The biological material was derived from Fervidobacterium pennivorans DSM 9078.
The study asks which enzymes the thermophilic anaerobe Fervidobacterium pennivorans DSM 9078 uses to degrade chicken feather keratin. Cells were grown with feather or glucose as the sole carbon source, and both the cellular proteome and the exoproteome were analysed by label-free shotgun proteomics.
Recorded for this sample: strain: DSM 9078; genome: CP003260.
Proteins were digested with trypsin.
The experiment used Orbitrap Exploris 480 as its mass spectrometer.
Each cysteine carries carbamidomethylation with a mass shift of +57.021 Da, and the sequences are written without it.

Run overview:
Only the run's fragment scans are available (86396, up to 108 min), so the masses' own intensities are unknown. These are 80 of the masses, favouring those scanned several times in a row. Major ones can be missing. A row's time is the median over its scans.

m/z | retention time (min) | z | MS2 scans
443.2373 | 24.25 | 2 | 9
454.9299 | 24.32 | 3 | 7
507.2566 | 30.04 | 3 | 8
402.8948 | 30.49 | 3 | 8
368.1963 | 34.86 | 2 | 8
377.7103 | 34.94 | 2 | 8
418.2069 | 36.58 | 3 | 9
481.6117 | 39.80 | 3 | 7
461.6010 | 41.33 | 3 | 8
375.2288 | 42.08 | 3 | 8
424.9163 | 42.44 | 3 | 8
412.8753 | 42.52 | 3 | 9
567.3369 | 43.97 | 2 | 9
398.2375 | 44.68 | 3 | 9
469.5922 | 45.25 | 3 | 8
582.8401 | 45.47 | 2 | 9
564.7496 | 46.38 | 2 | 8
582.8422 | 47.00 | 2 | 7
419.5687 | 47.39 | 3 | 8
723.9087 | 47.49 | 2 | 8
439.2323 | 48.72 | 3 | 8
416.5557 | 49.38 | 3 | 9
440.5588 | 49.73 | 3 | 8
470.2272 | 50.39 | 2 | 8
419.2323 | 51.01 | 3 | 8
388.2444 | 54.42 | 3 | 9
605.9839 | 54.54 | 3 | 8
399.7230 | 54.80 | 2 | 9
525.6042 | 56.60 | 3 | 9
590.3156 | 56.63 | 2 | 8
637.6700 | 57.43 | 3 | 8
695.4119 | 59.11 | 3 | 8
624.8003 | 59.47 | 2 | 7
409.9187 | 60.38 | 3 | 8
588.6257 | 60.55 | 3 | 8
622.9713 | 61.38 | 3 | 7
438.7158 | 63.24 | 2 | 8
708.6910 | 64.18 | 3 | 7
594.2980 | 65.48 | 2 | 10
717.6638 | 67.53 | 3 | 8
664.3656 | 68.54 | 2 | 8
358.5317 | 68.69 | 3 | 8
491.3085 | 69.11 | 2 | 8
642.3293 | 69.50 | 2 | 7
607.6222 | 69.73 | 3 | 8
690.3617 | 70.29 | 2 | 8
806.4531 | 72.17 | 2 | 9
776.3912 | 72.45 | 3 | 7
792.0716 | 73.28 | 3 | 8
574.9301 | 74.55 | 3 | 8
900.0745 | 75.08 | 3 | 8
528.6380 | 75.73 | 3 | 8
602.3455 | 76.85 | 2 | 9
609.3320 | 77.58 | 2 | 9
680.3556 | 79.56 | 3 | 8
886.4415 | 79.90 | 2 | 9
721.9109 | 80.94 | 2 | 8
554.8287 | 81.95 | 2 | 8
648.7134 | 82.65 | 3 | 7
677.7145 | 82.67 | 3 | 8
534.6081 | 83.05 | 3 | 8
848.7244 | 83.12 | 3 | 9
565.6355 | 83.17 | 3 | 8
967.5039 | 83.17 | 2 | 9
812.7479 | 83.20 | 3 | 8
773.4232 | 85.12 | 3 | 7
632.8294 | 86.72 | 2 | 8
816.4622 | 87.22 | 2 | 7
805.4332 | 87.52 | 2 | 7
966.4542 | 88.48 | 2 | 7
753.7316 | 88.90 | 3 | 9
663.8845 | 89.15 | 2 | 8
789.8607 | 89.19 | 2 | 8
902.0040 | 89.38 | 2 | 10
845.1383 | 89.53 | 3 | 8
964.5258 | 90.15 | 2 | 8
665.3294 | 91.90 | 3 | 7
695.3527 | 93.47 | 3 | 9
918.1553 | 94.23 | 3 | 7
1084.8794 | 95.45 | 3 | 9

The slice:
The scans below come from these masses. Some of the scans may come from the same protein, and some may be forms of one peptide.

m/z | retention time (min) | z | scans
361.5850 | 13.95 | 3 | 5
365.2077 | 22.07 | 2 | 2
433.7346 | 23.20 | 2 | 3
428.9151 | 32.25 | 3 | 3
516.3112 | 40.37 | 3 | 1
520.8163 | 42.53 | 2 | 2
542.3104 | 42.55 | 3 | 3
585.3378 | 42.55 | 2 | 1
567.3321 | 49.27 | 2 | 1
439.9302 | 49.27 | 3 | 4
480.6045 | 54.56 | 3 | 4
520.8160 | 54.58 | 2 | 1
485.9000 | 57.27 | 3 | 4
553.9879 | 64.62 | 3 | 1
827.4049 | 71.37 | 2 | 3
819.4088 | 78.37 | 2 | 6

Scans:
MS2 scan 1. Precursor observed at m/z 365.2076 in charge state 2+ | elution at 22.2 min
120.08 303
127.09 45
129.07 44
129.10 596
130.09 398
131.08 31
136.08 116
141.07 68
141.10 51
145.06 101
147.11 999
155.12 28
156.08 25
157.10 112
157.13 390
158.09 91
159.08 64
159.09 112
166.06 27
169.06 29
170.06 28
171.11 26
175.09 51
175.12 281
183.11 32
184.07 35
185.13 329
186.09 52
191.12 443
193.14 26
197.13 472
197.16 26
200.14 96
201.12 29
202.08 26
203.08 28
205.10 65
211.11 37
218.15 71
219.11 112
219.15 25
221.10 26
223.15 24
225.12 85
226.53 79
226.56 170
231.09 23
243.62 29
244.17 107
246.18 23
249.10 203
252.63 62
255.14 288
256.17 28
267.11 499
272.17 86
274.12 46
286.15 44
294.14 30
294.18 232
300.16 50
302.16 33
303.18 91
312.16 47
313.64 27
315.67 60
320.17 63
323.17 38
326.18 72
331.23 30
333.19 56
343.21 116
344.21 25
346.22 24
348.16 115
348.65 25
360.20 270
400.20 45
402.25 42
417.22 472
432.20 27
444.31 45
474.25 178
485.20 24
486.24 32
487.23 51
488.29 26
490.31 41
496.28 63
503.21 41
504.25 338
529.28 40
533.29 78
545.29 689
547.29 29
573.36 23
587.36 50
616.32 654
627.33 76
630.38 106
Ions assigned: no ion series assigned
Sequences that fit: no reliable match

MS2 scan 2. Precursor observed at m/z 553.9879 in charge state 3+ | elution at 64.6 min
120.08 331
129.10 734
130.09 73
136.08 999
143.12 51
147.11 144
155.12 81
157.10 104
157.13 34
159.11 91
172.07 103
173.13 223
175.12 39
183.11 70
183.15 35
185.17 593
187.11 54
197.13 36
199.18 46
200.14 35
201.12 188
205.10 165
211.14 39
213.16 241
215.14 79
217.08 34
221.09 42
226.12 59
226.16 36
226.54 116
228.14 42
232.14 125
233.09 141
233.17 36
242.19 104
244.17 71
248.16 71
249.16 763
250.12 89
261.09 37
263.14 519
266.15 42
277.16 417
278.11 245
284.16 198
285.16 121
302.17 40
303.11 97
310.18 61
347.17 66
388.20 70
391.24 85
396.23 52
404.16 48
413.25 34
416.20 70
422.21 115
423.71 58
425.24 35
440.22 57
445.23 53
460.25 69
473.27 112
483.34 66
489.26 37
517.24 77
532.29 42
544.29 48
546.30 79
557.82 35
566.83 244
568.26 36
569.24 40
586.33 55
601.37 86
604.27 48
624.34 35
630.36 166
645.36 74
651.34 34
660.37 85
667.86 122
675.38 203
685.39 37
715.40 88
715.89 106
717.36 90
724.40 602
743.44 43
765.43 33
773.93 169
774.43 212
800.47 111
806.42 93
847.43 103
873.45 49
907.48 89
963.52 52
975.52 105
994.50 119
Ions assigned: no ion series assigned
Sequences that fit: unassigned

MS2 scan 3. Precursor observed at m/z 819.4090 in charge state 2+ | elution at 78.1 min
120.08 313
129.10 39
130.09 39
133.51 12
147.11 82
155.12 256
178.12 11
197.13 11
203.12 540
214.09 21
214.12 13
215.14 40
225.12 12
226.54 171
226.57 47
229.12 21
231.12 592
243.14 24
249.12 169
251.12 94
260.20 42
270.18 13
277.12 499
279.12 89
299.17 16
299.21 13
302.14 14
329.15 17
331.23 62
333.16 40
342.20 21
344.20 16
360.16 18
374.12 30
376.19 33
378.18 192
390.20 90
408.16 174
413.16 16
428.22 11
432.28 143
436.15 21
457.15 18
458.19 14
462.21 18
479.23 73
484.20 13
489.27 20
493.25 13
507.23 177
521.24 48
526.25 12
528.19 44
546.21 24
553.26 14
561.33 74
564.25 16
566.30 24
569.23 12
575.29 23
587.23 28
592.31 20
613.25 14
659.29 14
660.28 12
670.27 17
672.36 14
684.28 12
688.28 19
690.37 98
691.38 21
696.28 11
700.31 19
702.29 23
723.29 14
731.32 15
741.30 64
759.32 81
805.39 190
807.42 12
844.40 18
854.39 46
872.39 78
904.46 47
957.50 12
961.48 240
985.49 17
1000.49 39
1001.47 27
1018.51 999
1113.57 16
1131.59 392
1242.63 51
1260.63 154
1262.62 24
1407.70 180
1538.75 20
Ions assigned: {"1018.51": "y10", "231.12": "b2", "203.12": "a2", "277.12": "int. FE", "1131.59": "y11", "120.08": "F immonium", "961.48": "y9", "378.18": "b3", "805.39": "y7", "1407.70": "y13", "507.23": "b4", "408.16": "int. MFE", "249.12": "int. FE-CO", "1260.63": "y12", "432.28": "y4", "690.37": "y6", "251.12": "int. MF-CO", "390.20": "int. FEI", "279.12": "int. MF", "147.11": "y1", "561.33": "y5", "479.23": "a4", "331.23": "y3", "1242.63": "y12-H2O", "521.24": "int. MFEI", "904.46": "y8", "260.20": "y2", "215.14": "int. EI-CO", "129.10": "y1-H2O", "130.09": "y1-NH3", "1000.49": "y10-H2O", "374.12": "int. DEE", "1001.47": "y10-NH3", "243.14": "int. EI", "566.30": "y11^2+", "1538.75": "y14", "329.15": "int. GGVD", "672.36": "y6-H2O", "302.14": "int. ETA", "214.12": "int. GGV", "225.12": "int. EI-H2O"}
Sequences that fit:
  VMFEIGGVDEETAIK, probability 99%

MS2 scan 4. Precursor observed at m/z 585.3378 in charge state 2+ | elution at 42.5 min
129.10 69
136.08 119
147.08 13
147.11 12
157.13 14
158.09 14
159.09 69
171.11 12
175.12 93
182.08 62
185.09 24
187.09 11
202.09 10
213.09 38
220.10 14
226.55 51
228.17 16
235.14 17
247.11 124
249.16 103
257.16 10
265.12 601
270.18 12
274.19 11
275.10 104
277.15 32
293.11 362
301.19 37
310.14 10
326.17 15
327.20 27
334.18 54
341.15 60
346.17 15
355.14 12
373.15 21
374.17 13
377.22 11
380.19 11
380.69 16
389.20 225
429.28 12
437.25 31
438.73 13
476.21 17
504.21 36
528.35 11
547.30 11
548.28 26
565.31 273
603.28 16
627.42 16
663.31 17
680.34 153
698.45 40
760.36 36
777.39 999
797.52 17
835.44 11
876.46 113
Ions assigned: {"129.10": "y1-H2O", "159.09": "W immonium", "698.45": "y7", "301.19": "y3", "373.15": "b3", "797.52": "y8", "627.42": "y6", "355.14": "b3-H2O", "429.28": "y4", "147.11": "y1", "528.35": "y5"}
Sequences that fit:
  EGWVAVVKPGK, probability 90%

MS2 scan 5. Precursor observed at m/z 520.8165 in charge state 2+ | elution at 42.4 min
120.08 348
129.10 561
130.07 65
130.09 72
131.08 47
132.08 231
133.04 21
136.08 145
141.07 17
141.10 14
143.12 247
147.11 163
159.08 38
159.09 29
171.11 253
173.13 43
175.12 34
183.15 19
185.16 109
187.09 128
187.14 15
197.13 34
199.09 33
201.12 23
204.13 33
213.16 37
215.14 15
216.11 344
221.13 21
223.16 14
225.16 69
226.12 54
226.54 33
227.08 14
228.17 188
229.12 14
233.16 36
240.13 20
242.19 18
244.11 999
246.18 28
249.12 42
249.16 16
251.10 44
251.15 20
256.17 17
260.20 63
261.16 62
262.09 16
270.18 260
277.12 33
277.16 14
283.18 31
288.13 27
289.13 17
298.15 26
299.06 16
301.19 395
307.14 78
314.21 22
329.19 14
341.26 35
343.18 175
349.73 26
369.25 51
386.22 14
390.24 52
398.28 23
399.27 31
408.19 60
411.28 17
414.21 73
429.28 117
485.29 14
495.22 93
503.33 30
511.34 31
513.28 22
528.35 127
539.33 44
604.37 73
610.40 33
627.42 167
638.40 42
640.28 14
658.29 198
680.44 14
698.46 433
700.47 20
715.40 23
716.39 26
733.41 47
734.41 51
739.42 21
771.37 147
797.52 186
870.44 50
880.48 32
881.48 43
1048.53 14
Relative to scan 4, this peptide measures about 129.04 Da lighter. The peaks in common include scan 4's y1, y3, y4, y5, y6, y7 and y8. Shifted by that mass: scan 4's b3 to 244.11 (b2 here).
Ions assigned: {"244.11": "b2", "129.10": "y1-H2O", "698.46": "y7", "301.19": "y3", "216.11": "a2", "270.18": "int. VAV", "171.11": "int. VA", "143.12": "int. VA-CO", "228.17": "int. VK", "797.52": "y8", "343.18": "b3", "627.42": "y6", "147.11": "y1", "528.35": "y5", "429.28": "y4", "414.21": "b4", "130.09": "y1-NH3", "369.25": "int. VAVV", "204.13": "y2", "283.18": "y3-H2O", "399.27": "y8^2+", "159.09": "W immonium", "349.73": "y7^2+", "398.28": "int. AVVK", "513.28": "b5", "314.21": "y6^2+", "256.17": "y5-NH3^2+", "386.22": "a4", "485.29": "a5"}
Sequences that fit:
  GWVAVVKPGK, probability 99%

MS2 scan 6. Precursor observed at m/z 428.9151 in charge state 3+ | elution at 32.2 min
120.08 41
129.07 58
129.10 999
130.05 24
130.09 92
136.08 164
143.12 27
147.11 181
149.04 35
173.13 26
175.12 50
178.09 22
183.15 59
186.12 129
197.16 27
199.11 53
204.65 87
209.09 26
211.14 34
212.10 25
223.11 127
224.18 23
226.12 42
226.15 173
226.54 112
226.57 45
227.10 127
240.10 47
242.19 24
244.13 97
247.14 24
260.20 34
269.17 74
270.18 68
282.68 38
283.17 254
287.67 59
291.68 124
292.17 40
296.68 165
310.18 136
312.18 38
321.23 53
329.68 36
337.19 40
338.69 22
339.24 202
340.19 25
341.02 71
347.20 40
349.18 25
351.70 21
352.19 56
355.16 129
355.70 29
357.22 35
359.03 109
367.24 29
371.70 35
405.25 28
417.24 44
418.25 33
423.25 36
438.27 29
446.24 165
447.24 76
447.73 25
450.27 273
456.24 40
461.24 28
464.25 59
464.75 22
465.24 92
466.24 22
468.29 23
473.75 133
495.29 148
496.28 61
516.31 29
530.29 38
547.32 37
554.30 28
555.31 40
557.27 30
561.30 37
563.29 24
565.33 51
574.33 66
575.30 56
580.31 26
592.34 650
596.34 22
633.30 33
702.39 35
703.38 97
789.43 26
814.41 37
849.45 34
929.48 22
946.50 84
Ions assigned: no ion series assigned
Sequences that fit: not identified

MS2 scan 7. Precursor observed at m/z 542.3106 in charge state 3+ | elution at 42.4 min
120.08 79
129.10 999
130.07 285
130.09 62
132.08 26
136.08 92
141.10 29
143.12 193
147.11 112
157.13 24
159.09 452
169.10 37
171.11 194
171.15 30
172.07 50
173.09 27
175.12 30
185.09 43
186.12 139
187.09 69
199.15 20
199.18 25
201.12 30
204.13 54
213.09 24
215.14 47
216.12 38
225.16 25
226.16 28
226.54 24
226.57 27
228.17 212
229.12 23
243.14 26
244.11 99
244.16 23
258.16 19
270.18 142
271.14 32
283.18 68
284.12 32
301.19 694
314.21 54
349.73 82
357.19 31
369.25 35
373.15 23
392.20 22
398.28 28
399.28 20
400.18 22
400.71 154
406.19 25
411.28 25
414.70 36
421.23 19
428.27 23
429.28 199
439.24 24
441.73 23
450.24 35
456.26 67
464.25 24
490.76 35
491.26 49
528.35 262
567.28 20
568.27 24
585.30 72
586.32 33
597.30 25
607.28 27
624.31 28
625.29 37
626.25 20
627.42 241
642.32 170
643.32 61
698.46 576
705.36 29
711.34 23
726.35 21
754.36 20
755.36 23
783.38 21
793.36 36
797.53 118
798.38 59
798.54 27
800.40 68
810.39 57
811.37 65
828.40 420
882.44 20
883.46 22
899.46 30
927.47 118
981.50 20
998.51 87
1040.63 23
Against scan 4, the neutral mass is about 455.25 Da heavier. Shared peaks include that scan's y1, y3, y4, y5, y6, y7 and y8. Moved by the same mass: that scan's b3 to 828.40 (b8 here).
Ions assigned: {"129.10": "y1-H2O", "301.19": "y3", "698.46": "y7", "159.09": "W immonium", "828.40": "b8", "528.35": "y5", "627.42": "y6", "228.17": "int. VK", "429.28": "y4", "171.11": "int. VA", "143.12": "int. VA-CO", "642.32": "b7", "270.18": "int. VAV", "186.12": "b2", "797.53": "y8", "927.47": "b9", "147.11": "y1", "244.11": "int. GW", "998.51": "b10", "349.73": "y7^2+", "585.30": "b6", "283.18": "y3-H2O", "800.40": "a8", "456.26": "b5", "811.37": "b8-NH3", "130.09": "y1-NH3", "810.39": "b8-H2O", "314.21": "y6^2+", "204.13": "y2", "172.07": "int. GN", "169.10": "b2-NH3", "625.29": "b7-NH3", "414.70": "b8^2+", "369.25": "int. VAVV", "271.14": "int. GNV", "357.19": "b4", "171.15": "int. VV-CO", "201.12": "int. VE-CO", "398.28": "int. AVVK", "226.16": "int. KP", "624.31": "b7-H2O", "243.14": "b3", "406.19": "b8-NH3^2+", "229.12": "int. VE", "1040.63": "y10", "373.15": "int. EGW", "400.18": "int. GNVE", "567.28": "b6-H2O", "199.15": "int. VV"}
Sequences that fit:
  GKGNVEGWVAVVKPGK, probability 99%

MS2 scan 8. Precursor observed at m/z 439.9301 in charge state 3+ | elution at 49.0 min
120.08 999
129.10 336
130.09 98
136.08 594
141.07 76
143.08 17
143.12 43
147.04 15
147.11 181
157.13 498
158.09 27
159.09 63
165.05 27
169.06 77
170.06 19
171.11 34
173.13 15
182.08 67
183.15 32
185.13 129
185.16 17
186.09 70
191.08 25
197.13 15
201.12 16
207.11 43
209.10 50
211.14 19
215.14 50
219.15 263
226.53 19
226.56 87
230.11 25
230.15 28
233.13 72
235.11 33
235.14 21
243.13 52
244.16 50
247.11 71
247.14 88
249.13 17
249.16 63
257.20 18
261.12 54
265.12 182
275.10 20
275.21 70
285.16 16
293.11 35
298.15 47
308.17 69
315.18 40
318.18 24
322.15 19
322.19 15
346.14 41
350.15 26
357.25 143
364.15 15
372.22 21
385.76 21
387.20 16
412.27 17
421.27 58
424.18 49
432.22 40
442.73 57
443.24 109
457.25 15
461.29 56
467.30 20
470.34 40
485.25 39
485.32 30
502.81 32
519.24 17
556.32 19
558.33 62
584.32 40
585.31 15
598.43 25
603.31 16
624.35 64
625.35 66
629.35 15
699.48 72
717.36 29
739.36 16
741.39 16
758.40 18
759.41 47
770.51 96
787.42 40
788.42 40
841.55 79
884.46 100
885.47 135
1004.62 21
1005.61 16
Ions assigned: {"136.08": "Y immonium", "157.13": "a2", "129.10": "y1-H2O", "147.11": "y1", "357.25": "y3", "185.13": "b2", "130.09": "y1-NH3", "770.51": "y7", "841.55": "y8", "699.48": "y6", "558.33": "y10-H2O^2+", "346.14": "int. EYA-H2O", "470.34": "y4", "502.81": "y9^2+", "598.43": "y5", "385.76": "y7^2+", "1004.62": "y9", "372.22": "int. AATK", "412.27": "y8-H2O^2+", "364.15": "int. EYA"}
Sequences that fit:
  ALEYAATKLPIK, probability 99%
Looks chimeric with: FVANPYYWKK, charge 3, m/z 439.23; its peaks: b2 247.14, y2 275.21, b3 318.18, b4 432.22, y3 461.29, y4 624.35, y5 787.42, y6 884.46

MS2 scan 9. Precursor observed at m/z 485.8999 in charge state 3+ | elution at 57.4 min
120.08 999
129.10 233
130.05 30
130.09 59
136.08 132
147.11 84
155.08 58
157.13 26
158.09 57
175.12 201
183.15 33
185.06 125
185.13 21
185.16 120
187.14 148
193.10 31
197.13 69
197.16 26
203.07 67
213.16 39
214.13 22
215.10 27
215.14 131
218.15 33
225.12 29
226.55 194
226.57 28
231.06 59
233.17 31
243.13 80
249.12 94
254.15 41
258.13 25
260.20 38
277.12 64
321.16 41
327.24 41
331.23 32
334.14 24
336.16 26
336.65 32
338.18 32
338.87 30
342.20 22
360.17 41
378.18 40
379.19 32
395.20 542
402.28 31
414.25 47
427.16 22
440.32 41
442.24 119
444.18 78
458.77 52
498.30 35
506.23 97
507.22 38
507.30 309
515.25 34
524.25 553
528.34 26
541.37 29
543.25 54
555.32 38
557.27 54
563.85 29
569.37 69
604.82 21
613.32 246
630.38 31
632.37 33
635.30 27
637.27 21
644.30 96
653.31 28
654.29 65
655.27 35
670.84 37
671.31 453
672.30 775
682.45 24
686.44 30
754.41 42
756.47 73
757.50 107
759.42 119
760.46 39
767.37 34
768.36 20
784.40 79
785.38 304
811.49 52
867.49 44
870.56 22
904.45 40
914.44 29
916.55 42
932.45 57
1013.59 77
Ions assigned: no ion series assigned
Sequences that fit: none found

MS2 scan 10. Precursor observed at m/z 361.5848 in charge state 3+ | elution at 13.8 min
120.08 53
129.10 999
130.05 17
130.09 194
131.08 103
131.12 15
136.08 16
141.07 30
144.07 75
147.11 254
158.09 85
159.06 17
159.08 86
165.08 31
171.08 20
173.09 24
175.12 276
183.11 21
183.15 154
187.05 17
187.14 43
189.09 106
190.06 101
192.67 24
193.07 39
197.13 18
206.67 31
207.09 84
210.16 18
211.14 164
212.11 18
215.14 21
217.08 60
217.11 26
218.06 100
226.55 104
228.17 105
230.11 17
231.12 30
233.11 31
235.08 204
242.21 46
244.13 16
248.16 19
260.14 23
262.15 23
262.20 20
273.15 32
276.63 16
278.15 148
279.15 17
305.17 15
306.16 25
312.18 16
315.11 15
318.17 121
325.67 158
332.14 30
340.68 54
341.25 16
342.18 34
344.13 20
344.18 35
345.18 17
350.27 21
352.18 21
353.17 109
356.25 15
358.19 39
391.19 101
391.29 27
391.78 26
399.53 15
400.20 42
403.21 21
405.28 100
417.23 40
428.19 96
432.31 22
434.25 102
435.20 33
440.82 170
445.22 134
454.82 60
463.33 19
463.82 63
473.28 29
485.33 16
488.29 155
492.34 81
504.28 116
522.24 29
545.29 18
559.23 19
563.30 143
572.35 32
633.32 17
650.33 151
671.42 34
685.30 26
Ions assigned: no ion series assigned
Sequences that fit: unidentified

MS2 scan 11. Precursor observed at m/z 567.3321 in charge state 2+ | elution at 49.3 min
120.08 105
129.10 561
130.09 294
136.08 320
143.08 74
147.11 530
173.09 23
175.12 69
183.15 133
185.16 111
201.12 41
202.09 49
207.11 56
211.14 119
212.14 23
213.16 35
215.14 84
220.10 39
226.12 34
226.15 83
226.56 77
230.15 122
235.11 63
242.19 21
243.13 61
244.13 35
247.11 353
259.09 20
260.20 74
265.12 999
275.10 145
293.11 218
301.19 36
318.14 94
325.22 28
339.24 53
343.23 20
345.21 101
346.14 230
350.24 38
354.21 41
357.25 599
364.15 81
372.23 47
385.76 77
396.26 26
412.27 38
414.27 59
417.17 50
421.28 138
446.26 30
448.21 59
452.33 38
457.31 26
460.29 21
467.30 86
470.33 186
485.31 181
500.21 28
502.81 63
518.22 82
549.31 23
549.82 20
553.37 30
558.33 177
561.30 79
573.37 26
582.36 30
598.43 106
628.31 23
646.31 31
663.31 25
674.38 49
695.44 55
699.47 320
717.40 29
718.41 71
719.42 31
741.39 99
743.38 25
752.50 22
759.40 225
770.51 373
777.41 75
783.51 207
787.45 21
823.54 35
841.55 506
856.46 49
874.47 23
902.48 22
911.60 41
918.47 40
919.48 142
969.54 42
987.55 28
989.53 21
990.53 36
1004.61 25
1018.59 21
Compared with scan 8, the neutral mass is about 184.12 Da lighter. The peaks in common include scan 8's y4, y5, y6, y7, y7^2+, y8, y9 and y9^2+.
Ions assigned: {"265.12": "a2", "357.25": "y3", "129.10": "y1-H2O", "147.11": "y1", "841.55": "y8", "770.51": "y7", "136.08": "Y immonium", "699.47": "y6", "130.09": "y1-NH3", "346.14": "b3-H2O", "759.40": "b7-H2O", "293.11": "b2", "470.33": "y4", "558.33": "p-H2O^2+", "275.10": "b2-H2O", "421.28": "y8^2+", "183.15": "int. LP-CO", "230.15": "int. TK", "211.14": "int. LP", "598.43": "y5", "518.22": "b5-H2O", "364.15": "b3", "385.76": "y7^2+", "777.41": "b7", "143.08": "int. AA", "260.20": "y2", "502.81": "y9^2+", "235.11": "int. YA", "414.27": "int. ATKL", "207.11": "int. YA-CO", "339.24": "y3-H2O", "417.17": "b4-H2O", "856.46": "b8-H2O", "372.23": "int. AATK", "969.54": "b9-H2O", "350.24": "y6^2+", "452.33": "y4-H2O", "412.27": "y8-H2O^2+", "301.19": "int. ATK", "244.13": "int. AAT", "823.54": "y8-H2O", "226.12": "int. AAT-H2O", "646.31": "b6-H2O", "987.55": "b9", "325.22": "int. TKL-H2O", "1004.61": "y9", "874.47": "b8", "173.09": "int. AT", "752.50": "y7-H2O", "242.19": "y2-H2O", "343.23": "int. TKL"}
Sequences that fit:
  EYAATKLPIK, probability 99%

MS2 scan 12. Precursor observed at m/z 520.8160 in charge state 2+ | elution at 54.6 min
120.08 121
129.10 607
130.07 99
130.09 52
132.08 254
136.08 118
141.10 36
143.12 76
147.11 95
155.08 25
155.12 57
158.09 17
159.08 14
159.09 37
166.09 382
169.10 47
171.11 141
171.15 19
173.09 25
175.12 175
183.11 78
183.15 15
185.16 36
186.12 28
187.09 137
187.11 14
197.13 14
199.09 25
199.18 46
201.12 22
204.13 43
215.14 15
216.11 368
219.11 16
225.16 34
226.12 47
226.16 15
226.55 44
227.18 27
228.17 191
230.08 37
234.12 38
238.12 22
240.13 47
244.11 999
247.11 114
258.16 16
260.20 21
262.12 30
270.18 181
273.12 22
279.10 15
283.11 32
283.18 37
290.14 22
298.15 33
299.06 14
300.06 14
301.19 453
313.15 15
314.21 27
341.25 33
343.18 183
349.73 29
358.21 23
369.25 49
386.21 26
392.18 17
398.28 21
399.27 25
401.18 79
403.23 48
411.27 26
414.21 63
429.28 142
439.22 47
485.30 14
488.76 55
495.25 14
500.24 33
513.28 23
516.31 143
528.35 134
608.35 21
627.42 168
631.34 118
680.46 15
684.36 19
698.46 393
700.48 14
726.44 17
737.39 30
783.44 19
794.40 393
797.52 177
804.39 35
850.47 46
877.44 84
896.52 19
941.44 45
Same precursor as scan 5, but 12 min later. Shared peaks include scan 5's y4, y5, y6, y6^2+, y7, y7^2+, y8 and y8^2+.
Ions assigned: {"244.11": "b2", "129.10": "y1-H2O", "301.19": "y3", "698.46": "y7", "216.11": "a2", "343.18": "b3", "270.18": "int. VAV", "797.52": "y8", "627.42": "y6", "429.28": "y4", "528.35": "y5", "147.11": "y1", "414.21": "b4", "130.09": "y1-NH3", "369.25": "int. VAVV", "204.13": "y2", "159.09": "W immonium", "283.18": "y3-H2O", "349.73": "y7^2+", "186.12": "y2-H2O", "314.21": "y6^2+", "411.27": "y4-H2O", "399.27": "y8^2+", "513.28": "b5", "398.28": "int. AVVK", "187.11": "y2-NH3"}
Sequences that fit:
  GWVAVVKPGK, probability 99%

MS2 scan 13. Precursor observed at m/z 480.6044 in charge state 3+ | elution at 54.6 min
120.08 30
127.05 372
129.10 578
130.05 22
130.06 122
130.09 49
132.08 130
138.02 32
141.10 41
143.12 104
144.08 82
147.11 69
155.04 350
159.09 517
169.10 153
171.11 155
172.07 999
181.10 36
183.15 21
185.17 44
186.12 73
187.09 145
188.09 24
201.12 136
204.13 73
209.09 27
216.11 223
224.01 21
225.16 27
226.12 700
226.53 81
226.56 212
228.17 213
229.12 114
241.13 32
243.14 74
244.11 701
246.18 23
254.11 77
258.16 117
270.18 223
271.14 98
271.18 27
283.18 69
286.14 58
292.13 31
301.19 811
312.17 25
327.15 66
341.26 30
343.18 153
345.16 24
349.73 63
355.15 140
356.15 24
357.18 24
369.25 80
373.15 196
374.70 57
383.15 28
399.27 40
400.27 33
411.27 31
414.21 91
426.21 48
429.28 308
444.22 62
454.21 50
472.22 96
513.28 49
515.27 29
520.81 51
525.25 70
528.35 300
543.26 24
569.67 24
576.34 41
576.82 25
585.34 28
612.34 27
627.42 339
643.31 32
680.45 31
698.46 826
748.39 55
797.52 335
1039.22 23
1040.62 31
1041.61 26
Compared with scan 7, the neutral mass is about 185.12 Da lighter. Recurring here: scan 7's y3, y4, y5, y6, y7, y7^2+, y8 and y10. Moved by the same mass: scan 7's b4 to 172.07 (b2 here), b5 to 271.14 (b3 here).
Ions assigned: {"172.07": "b2", "698.46": "y7", "301.19": "y3", "244.11": "int. GW", "129.10": "y1-H2O", "159.09": "W immonium", "155.04": "b2-NH3", "627.42": "y6", "797.52": "y8", "429.28": "y4", "528.35": "y5", "216.11": "int. GW-CO", "270.18": "int. VAV", "228.17": "int. VK", "373.15": "int. EGW", "171.11": "int. VA", "343.18": "int. GWV", "201.12": "int. VE-CO", "229.12": "int. VE", "143.12": "int. VA-CO", "271.14": "b3", "472.22": "int. VEGW", "414.21": "int. GWVA", "144.08": "a2", "369.25": "int. VAVV", "254.11": "b3-NH3", "243.14": "a3", "204.13": "y2", "186.12": "y2-H2O", "283.18": "y3-H2O", "147.11": "y1", "349.73": "y7^2+", "286.14": "int. VEG", "520.81": "y10^2+", "130.09": "y1-NH3", "576.34": "y11-H2O^2+", "399.27": "y8^2+", "411.27": "y4-H2O", "1040.62": "y10", "585.34": "y11^2+", "383.15": "b4-NH3", "576.82": "y11-NH3^2+"}
Sequences that fit:
  GNVEGWVAVVKPGK, probability 99%

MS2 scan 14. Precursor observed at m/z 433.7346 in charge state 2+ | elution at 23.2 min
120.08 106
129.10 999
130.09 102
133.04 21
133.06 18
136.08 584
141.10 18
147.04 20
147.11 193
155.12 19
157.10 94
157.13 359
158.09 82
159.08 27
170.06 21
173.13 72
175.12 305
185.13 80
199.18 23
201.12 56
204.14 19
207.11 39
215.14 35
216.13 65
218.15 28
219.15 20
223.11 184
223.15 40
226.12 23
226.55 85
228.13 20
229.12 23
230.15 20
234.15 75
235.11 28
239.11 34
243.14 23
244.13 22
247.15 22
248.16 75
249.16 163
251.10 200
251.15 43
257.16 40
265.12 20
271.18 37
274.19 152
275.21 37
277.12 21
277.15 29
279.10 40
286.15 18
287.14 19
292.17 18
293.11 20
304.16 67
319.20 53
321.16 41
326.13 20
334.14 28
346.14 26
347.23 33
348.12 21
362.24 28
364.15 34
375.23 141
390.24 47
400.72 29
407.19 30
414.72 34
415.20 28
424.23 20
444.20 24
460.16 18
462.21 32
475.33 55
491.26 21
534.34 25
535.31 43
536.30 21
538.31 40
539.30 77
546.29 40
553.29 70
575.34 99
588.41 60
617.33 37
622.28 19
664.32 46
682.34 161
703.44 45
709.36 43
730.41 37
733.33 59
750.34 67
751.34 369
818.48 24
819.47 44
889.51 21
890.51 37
Against scan 8, the neutral mass is about 451.31 Da lighter. Shared peaks include scan 8's b2 and y1. Moved by the same mass, divided by the ion's charge: that scan's y6 to 248.16 (y2 here), y7 to 319.20 (y3 here), y8 to 390.24 (y4 here), y9 to 553.29 (y5 here), y9^2+ to 277.15 (y5^2+ here).
Ions assigned: {"129.10": "y1-H2O", "136.08": "Y immonium", "157.13": "a2", "147.11": "y1", "682.34": "y6", "130.09": "y1-NH3", "185.13": "b2", "248.16": "y2", "553.29": "y5", "319.20": "y3", "390.24": "y4", "664.32": "y6-H2O", "364.15": "int. EYA", "407.19": "int. YAAT", "277.15": "y5^2+", "346.14": "int. EYA-H2O", "226.12": "int. AAT-H2O", "244.13": "int. AAT", "230.15": "y2-H2O"}
Sequences that fit:
  ALEYAATK, probability 99%

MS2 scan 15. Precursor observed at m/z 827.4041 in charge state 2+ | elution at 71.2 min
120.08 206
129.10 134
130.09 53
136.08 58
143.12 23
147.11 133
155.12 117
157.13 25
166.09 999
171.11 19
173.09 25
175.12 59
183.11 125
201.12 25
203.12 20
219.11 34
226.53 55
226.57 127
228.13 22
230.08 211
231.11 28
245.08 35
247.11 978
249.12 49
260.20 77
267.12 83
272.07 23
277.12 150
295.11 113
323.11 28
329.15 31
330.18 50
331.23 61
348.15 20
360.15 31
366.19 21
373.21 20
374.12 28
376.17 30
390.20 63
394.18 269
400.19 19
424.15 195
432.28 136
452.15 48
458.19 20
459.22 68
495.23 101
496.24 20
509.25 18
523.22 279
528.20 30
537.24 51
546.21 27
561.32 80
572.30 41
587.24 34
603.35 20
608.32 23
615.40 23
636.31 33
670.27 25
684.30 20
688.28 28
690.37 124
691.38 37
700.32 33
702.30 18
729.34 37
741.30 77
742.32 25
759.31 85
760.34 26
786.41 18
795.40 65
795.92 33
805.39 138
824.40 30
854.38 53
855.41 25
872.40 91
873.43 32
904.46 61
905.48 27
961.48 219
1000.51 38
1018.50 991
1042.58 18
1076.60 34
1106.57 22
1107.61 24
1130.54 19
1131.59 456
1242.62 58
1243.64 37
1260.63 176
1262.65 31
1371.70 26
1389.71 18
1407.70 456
Compared with scan 3, the neutral mass is about 15.99 Da heavier. The peaks in common include scan 3's y6, y7, y8, y9, y10, y11, y12 and y13. Moved by the same mass: scan 3's b2 to 247.11, b3 to 394.18, b4 to 523.22.
Ions assigned: {"1018.50": "y10", "247.11": "b2", "1131.59": "y11", "1407.70": "y13", "523.22": "b4", "394.18": "b3", "961.48": "y9", "120.08": "F immonium", "424.15": "int. M(ox)FE", "1260.63": "y12", "277.12": "int. FE", "805.39": "y7", "432.28": "y4", "129.10": "y1-H2O", "147.11": "y1", "183.11": "b2-CH4SO", "690.37": "y6", "295.11": "int. M(ox)F", "495.23": "a4", "267.12": "int. M(ox)F-CO", "561.32": "y5", "260.20": "y2", "459.22": "b4-CH4SO", "795.40": "p-CH4SO^2+", "390.20": "int. FEI", "331.23": "y3", "904.46": "y8", "1242.62": "y12-H2O", "130.09": "y1-NH3", "537.24": "int. M(ox)FEI", "330.18": "b3-CH4SO", "249.12": "int. FE-CO", "572.30": "b5-CH4SO", "245.08": "int. DE", "219.11": "a2", "636.31": "b5", "329.15": "int. GGVD", "376.17": "b3-H2O", "374.12": "int. DEE", "173.09": "int. TA", "143.12": "int. IG-CO", "228.13": "int. IGG", "366.19": "a3", "171.11": "int. IG"}
Sequences that fit:
  VM(ox)FEIGGVDEETAIK, probability 99%

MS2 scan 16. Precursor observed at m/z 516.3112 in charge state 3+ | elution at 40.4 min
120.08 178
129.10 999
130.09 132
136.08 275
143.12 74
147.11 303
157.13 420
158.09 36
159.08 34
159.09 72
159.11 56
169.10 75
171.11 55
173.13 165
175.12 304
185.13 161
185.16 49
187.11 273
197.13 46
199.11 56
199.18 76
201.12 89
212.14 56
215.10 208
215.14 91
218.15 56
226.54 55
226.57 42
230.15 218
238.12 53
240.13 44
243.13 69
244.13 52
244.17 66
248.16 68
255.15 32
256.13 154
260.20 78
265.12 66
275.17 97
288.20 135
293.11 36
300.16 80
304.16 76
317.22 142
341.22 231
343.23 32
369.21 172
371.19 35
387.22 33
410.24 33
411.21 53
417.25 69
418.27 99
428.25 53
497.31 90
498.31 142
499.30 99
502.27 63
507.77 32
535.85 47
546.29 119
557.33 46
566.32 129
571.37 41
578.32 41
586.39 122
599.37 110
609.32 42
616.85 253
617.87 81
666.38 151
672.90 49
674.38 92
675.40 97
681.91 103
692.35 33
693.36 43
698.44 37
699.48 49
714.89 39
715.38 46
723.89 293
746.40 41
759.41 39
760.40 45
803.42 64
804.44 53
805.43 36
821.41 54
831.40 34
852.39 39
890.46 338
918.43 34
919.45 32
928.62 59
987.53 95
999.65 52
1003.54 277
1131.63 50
Relative to scan 8, the neutral mass is about 229.14 Da heavier. Recurring here: that scan's b2 and y1. Shifted by that mass: that scan's y3 to 586.39 (y5 here), y6 to 928.62 (y8 here), y7 to 999.65 (y9 here).
Ions assigned: {"129.10": "y1-H2O", "157.13": "a2", "147.11": "y1", "136.08": "Y immonium", "230.15": "y2-H2O", "185.13": "b2", "130.09": "y1-NH3", "586.39": "y5", "681.91": "y12^2+", "248.16": "y2", "928.62": "y8", "999.65": "y9", "672.90": "y12-H2O^2+", "535.85": "y10^2+"}
Sequences that fit:
  ALEYAATKLPIKTK, probability 99%
Looks chimeric with: VDVTKLSEKELER, charge 3, m/z 515.95; its peaks: y1 175.12, b2 215.10, y2 304.16, y3 417.25, y4 546.29, y5 674.38, y6 803.42, y7 890.46, y8 1003.54, y9 1131.63

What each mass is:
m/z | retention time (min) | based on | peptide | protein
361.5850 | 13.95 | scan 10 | unlabelled | -
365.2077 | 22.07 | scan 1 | unlabelled | -
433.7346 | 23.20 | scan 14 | ALEYAATK | rplP
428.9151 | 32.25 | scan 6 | unlabelled | -
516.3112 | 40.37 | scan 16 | ALEYAATKLPIKTK | rplP
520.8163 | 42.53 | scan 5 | GWVAVVKPGK | rplP
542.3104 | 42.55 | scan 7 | GKGNVEGWVAVVKPGK | rplP
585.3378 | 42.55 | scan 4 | EGWVAVVKPGK | rplP
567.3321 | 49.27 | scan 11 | EYAATKLPIK | rplP
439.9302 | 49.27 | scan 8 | ALEYAATKLPIK | rplP
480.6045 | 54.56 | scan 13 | GNVEGWVAVVKPGK | rplP
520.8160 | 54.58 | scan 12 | GWVAVVKPGK | rplP
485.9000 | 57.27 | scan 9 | unlabelled | -
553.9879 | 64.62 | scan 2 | unlabelled | -
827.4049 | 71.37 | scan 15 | VM(ox)FEIGGVDEETAIK | rplP
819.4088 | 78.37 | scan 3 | VMFEIGGVDEETAIK | rplP

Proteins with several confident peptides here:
- Scans 3, 4, 5, 7, 8, 11, 12, 13, 14, 15 and 16: 9 peptides of Large ribosomal subunit protein uL16 (rplP, H9UD90). These scans cover residues 86-130 of its 142 residues.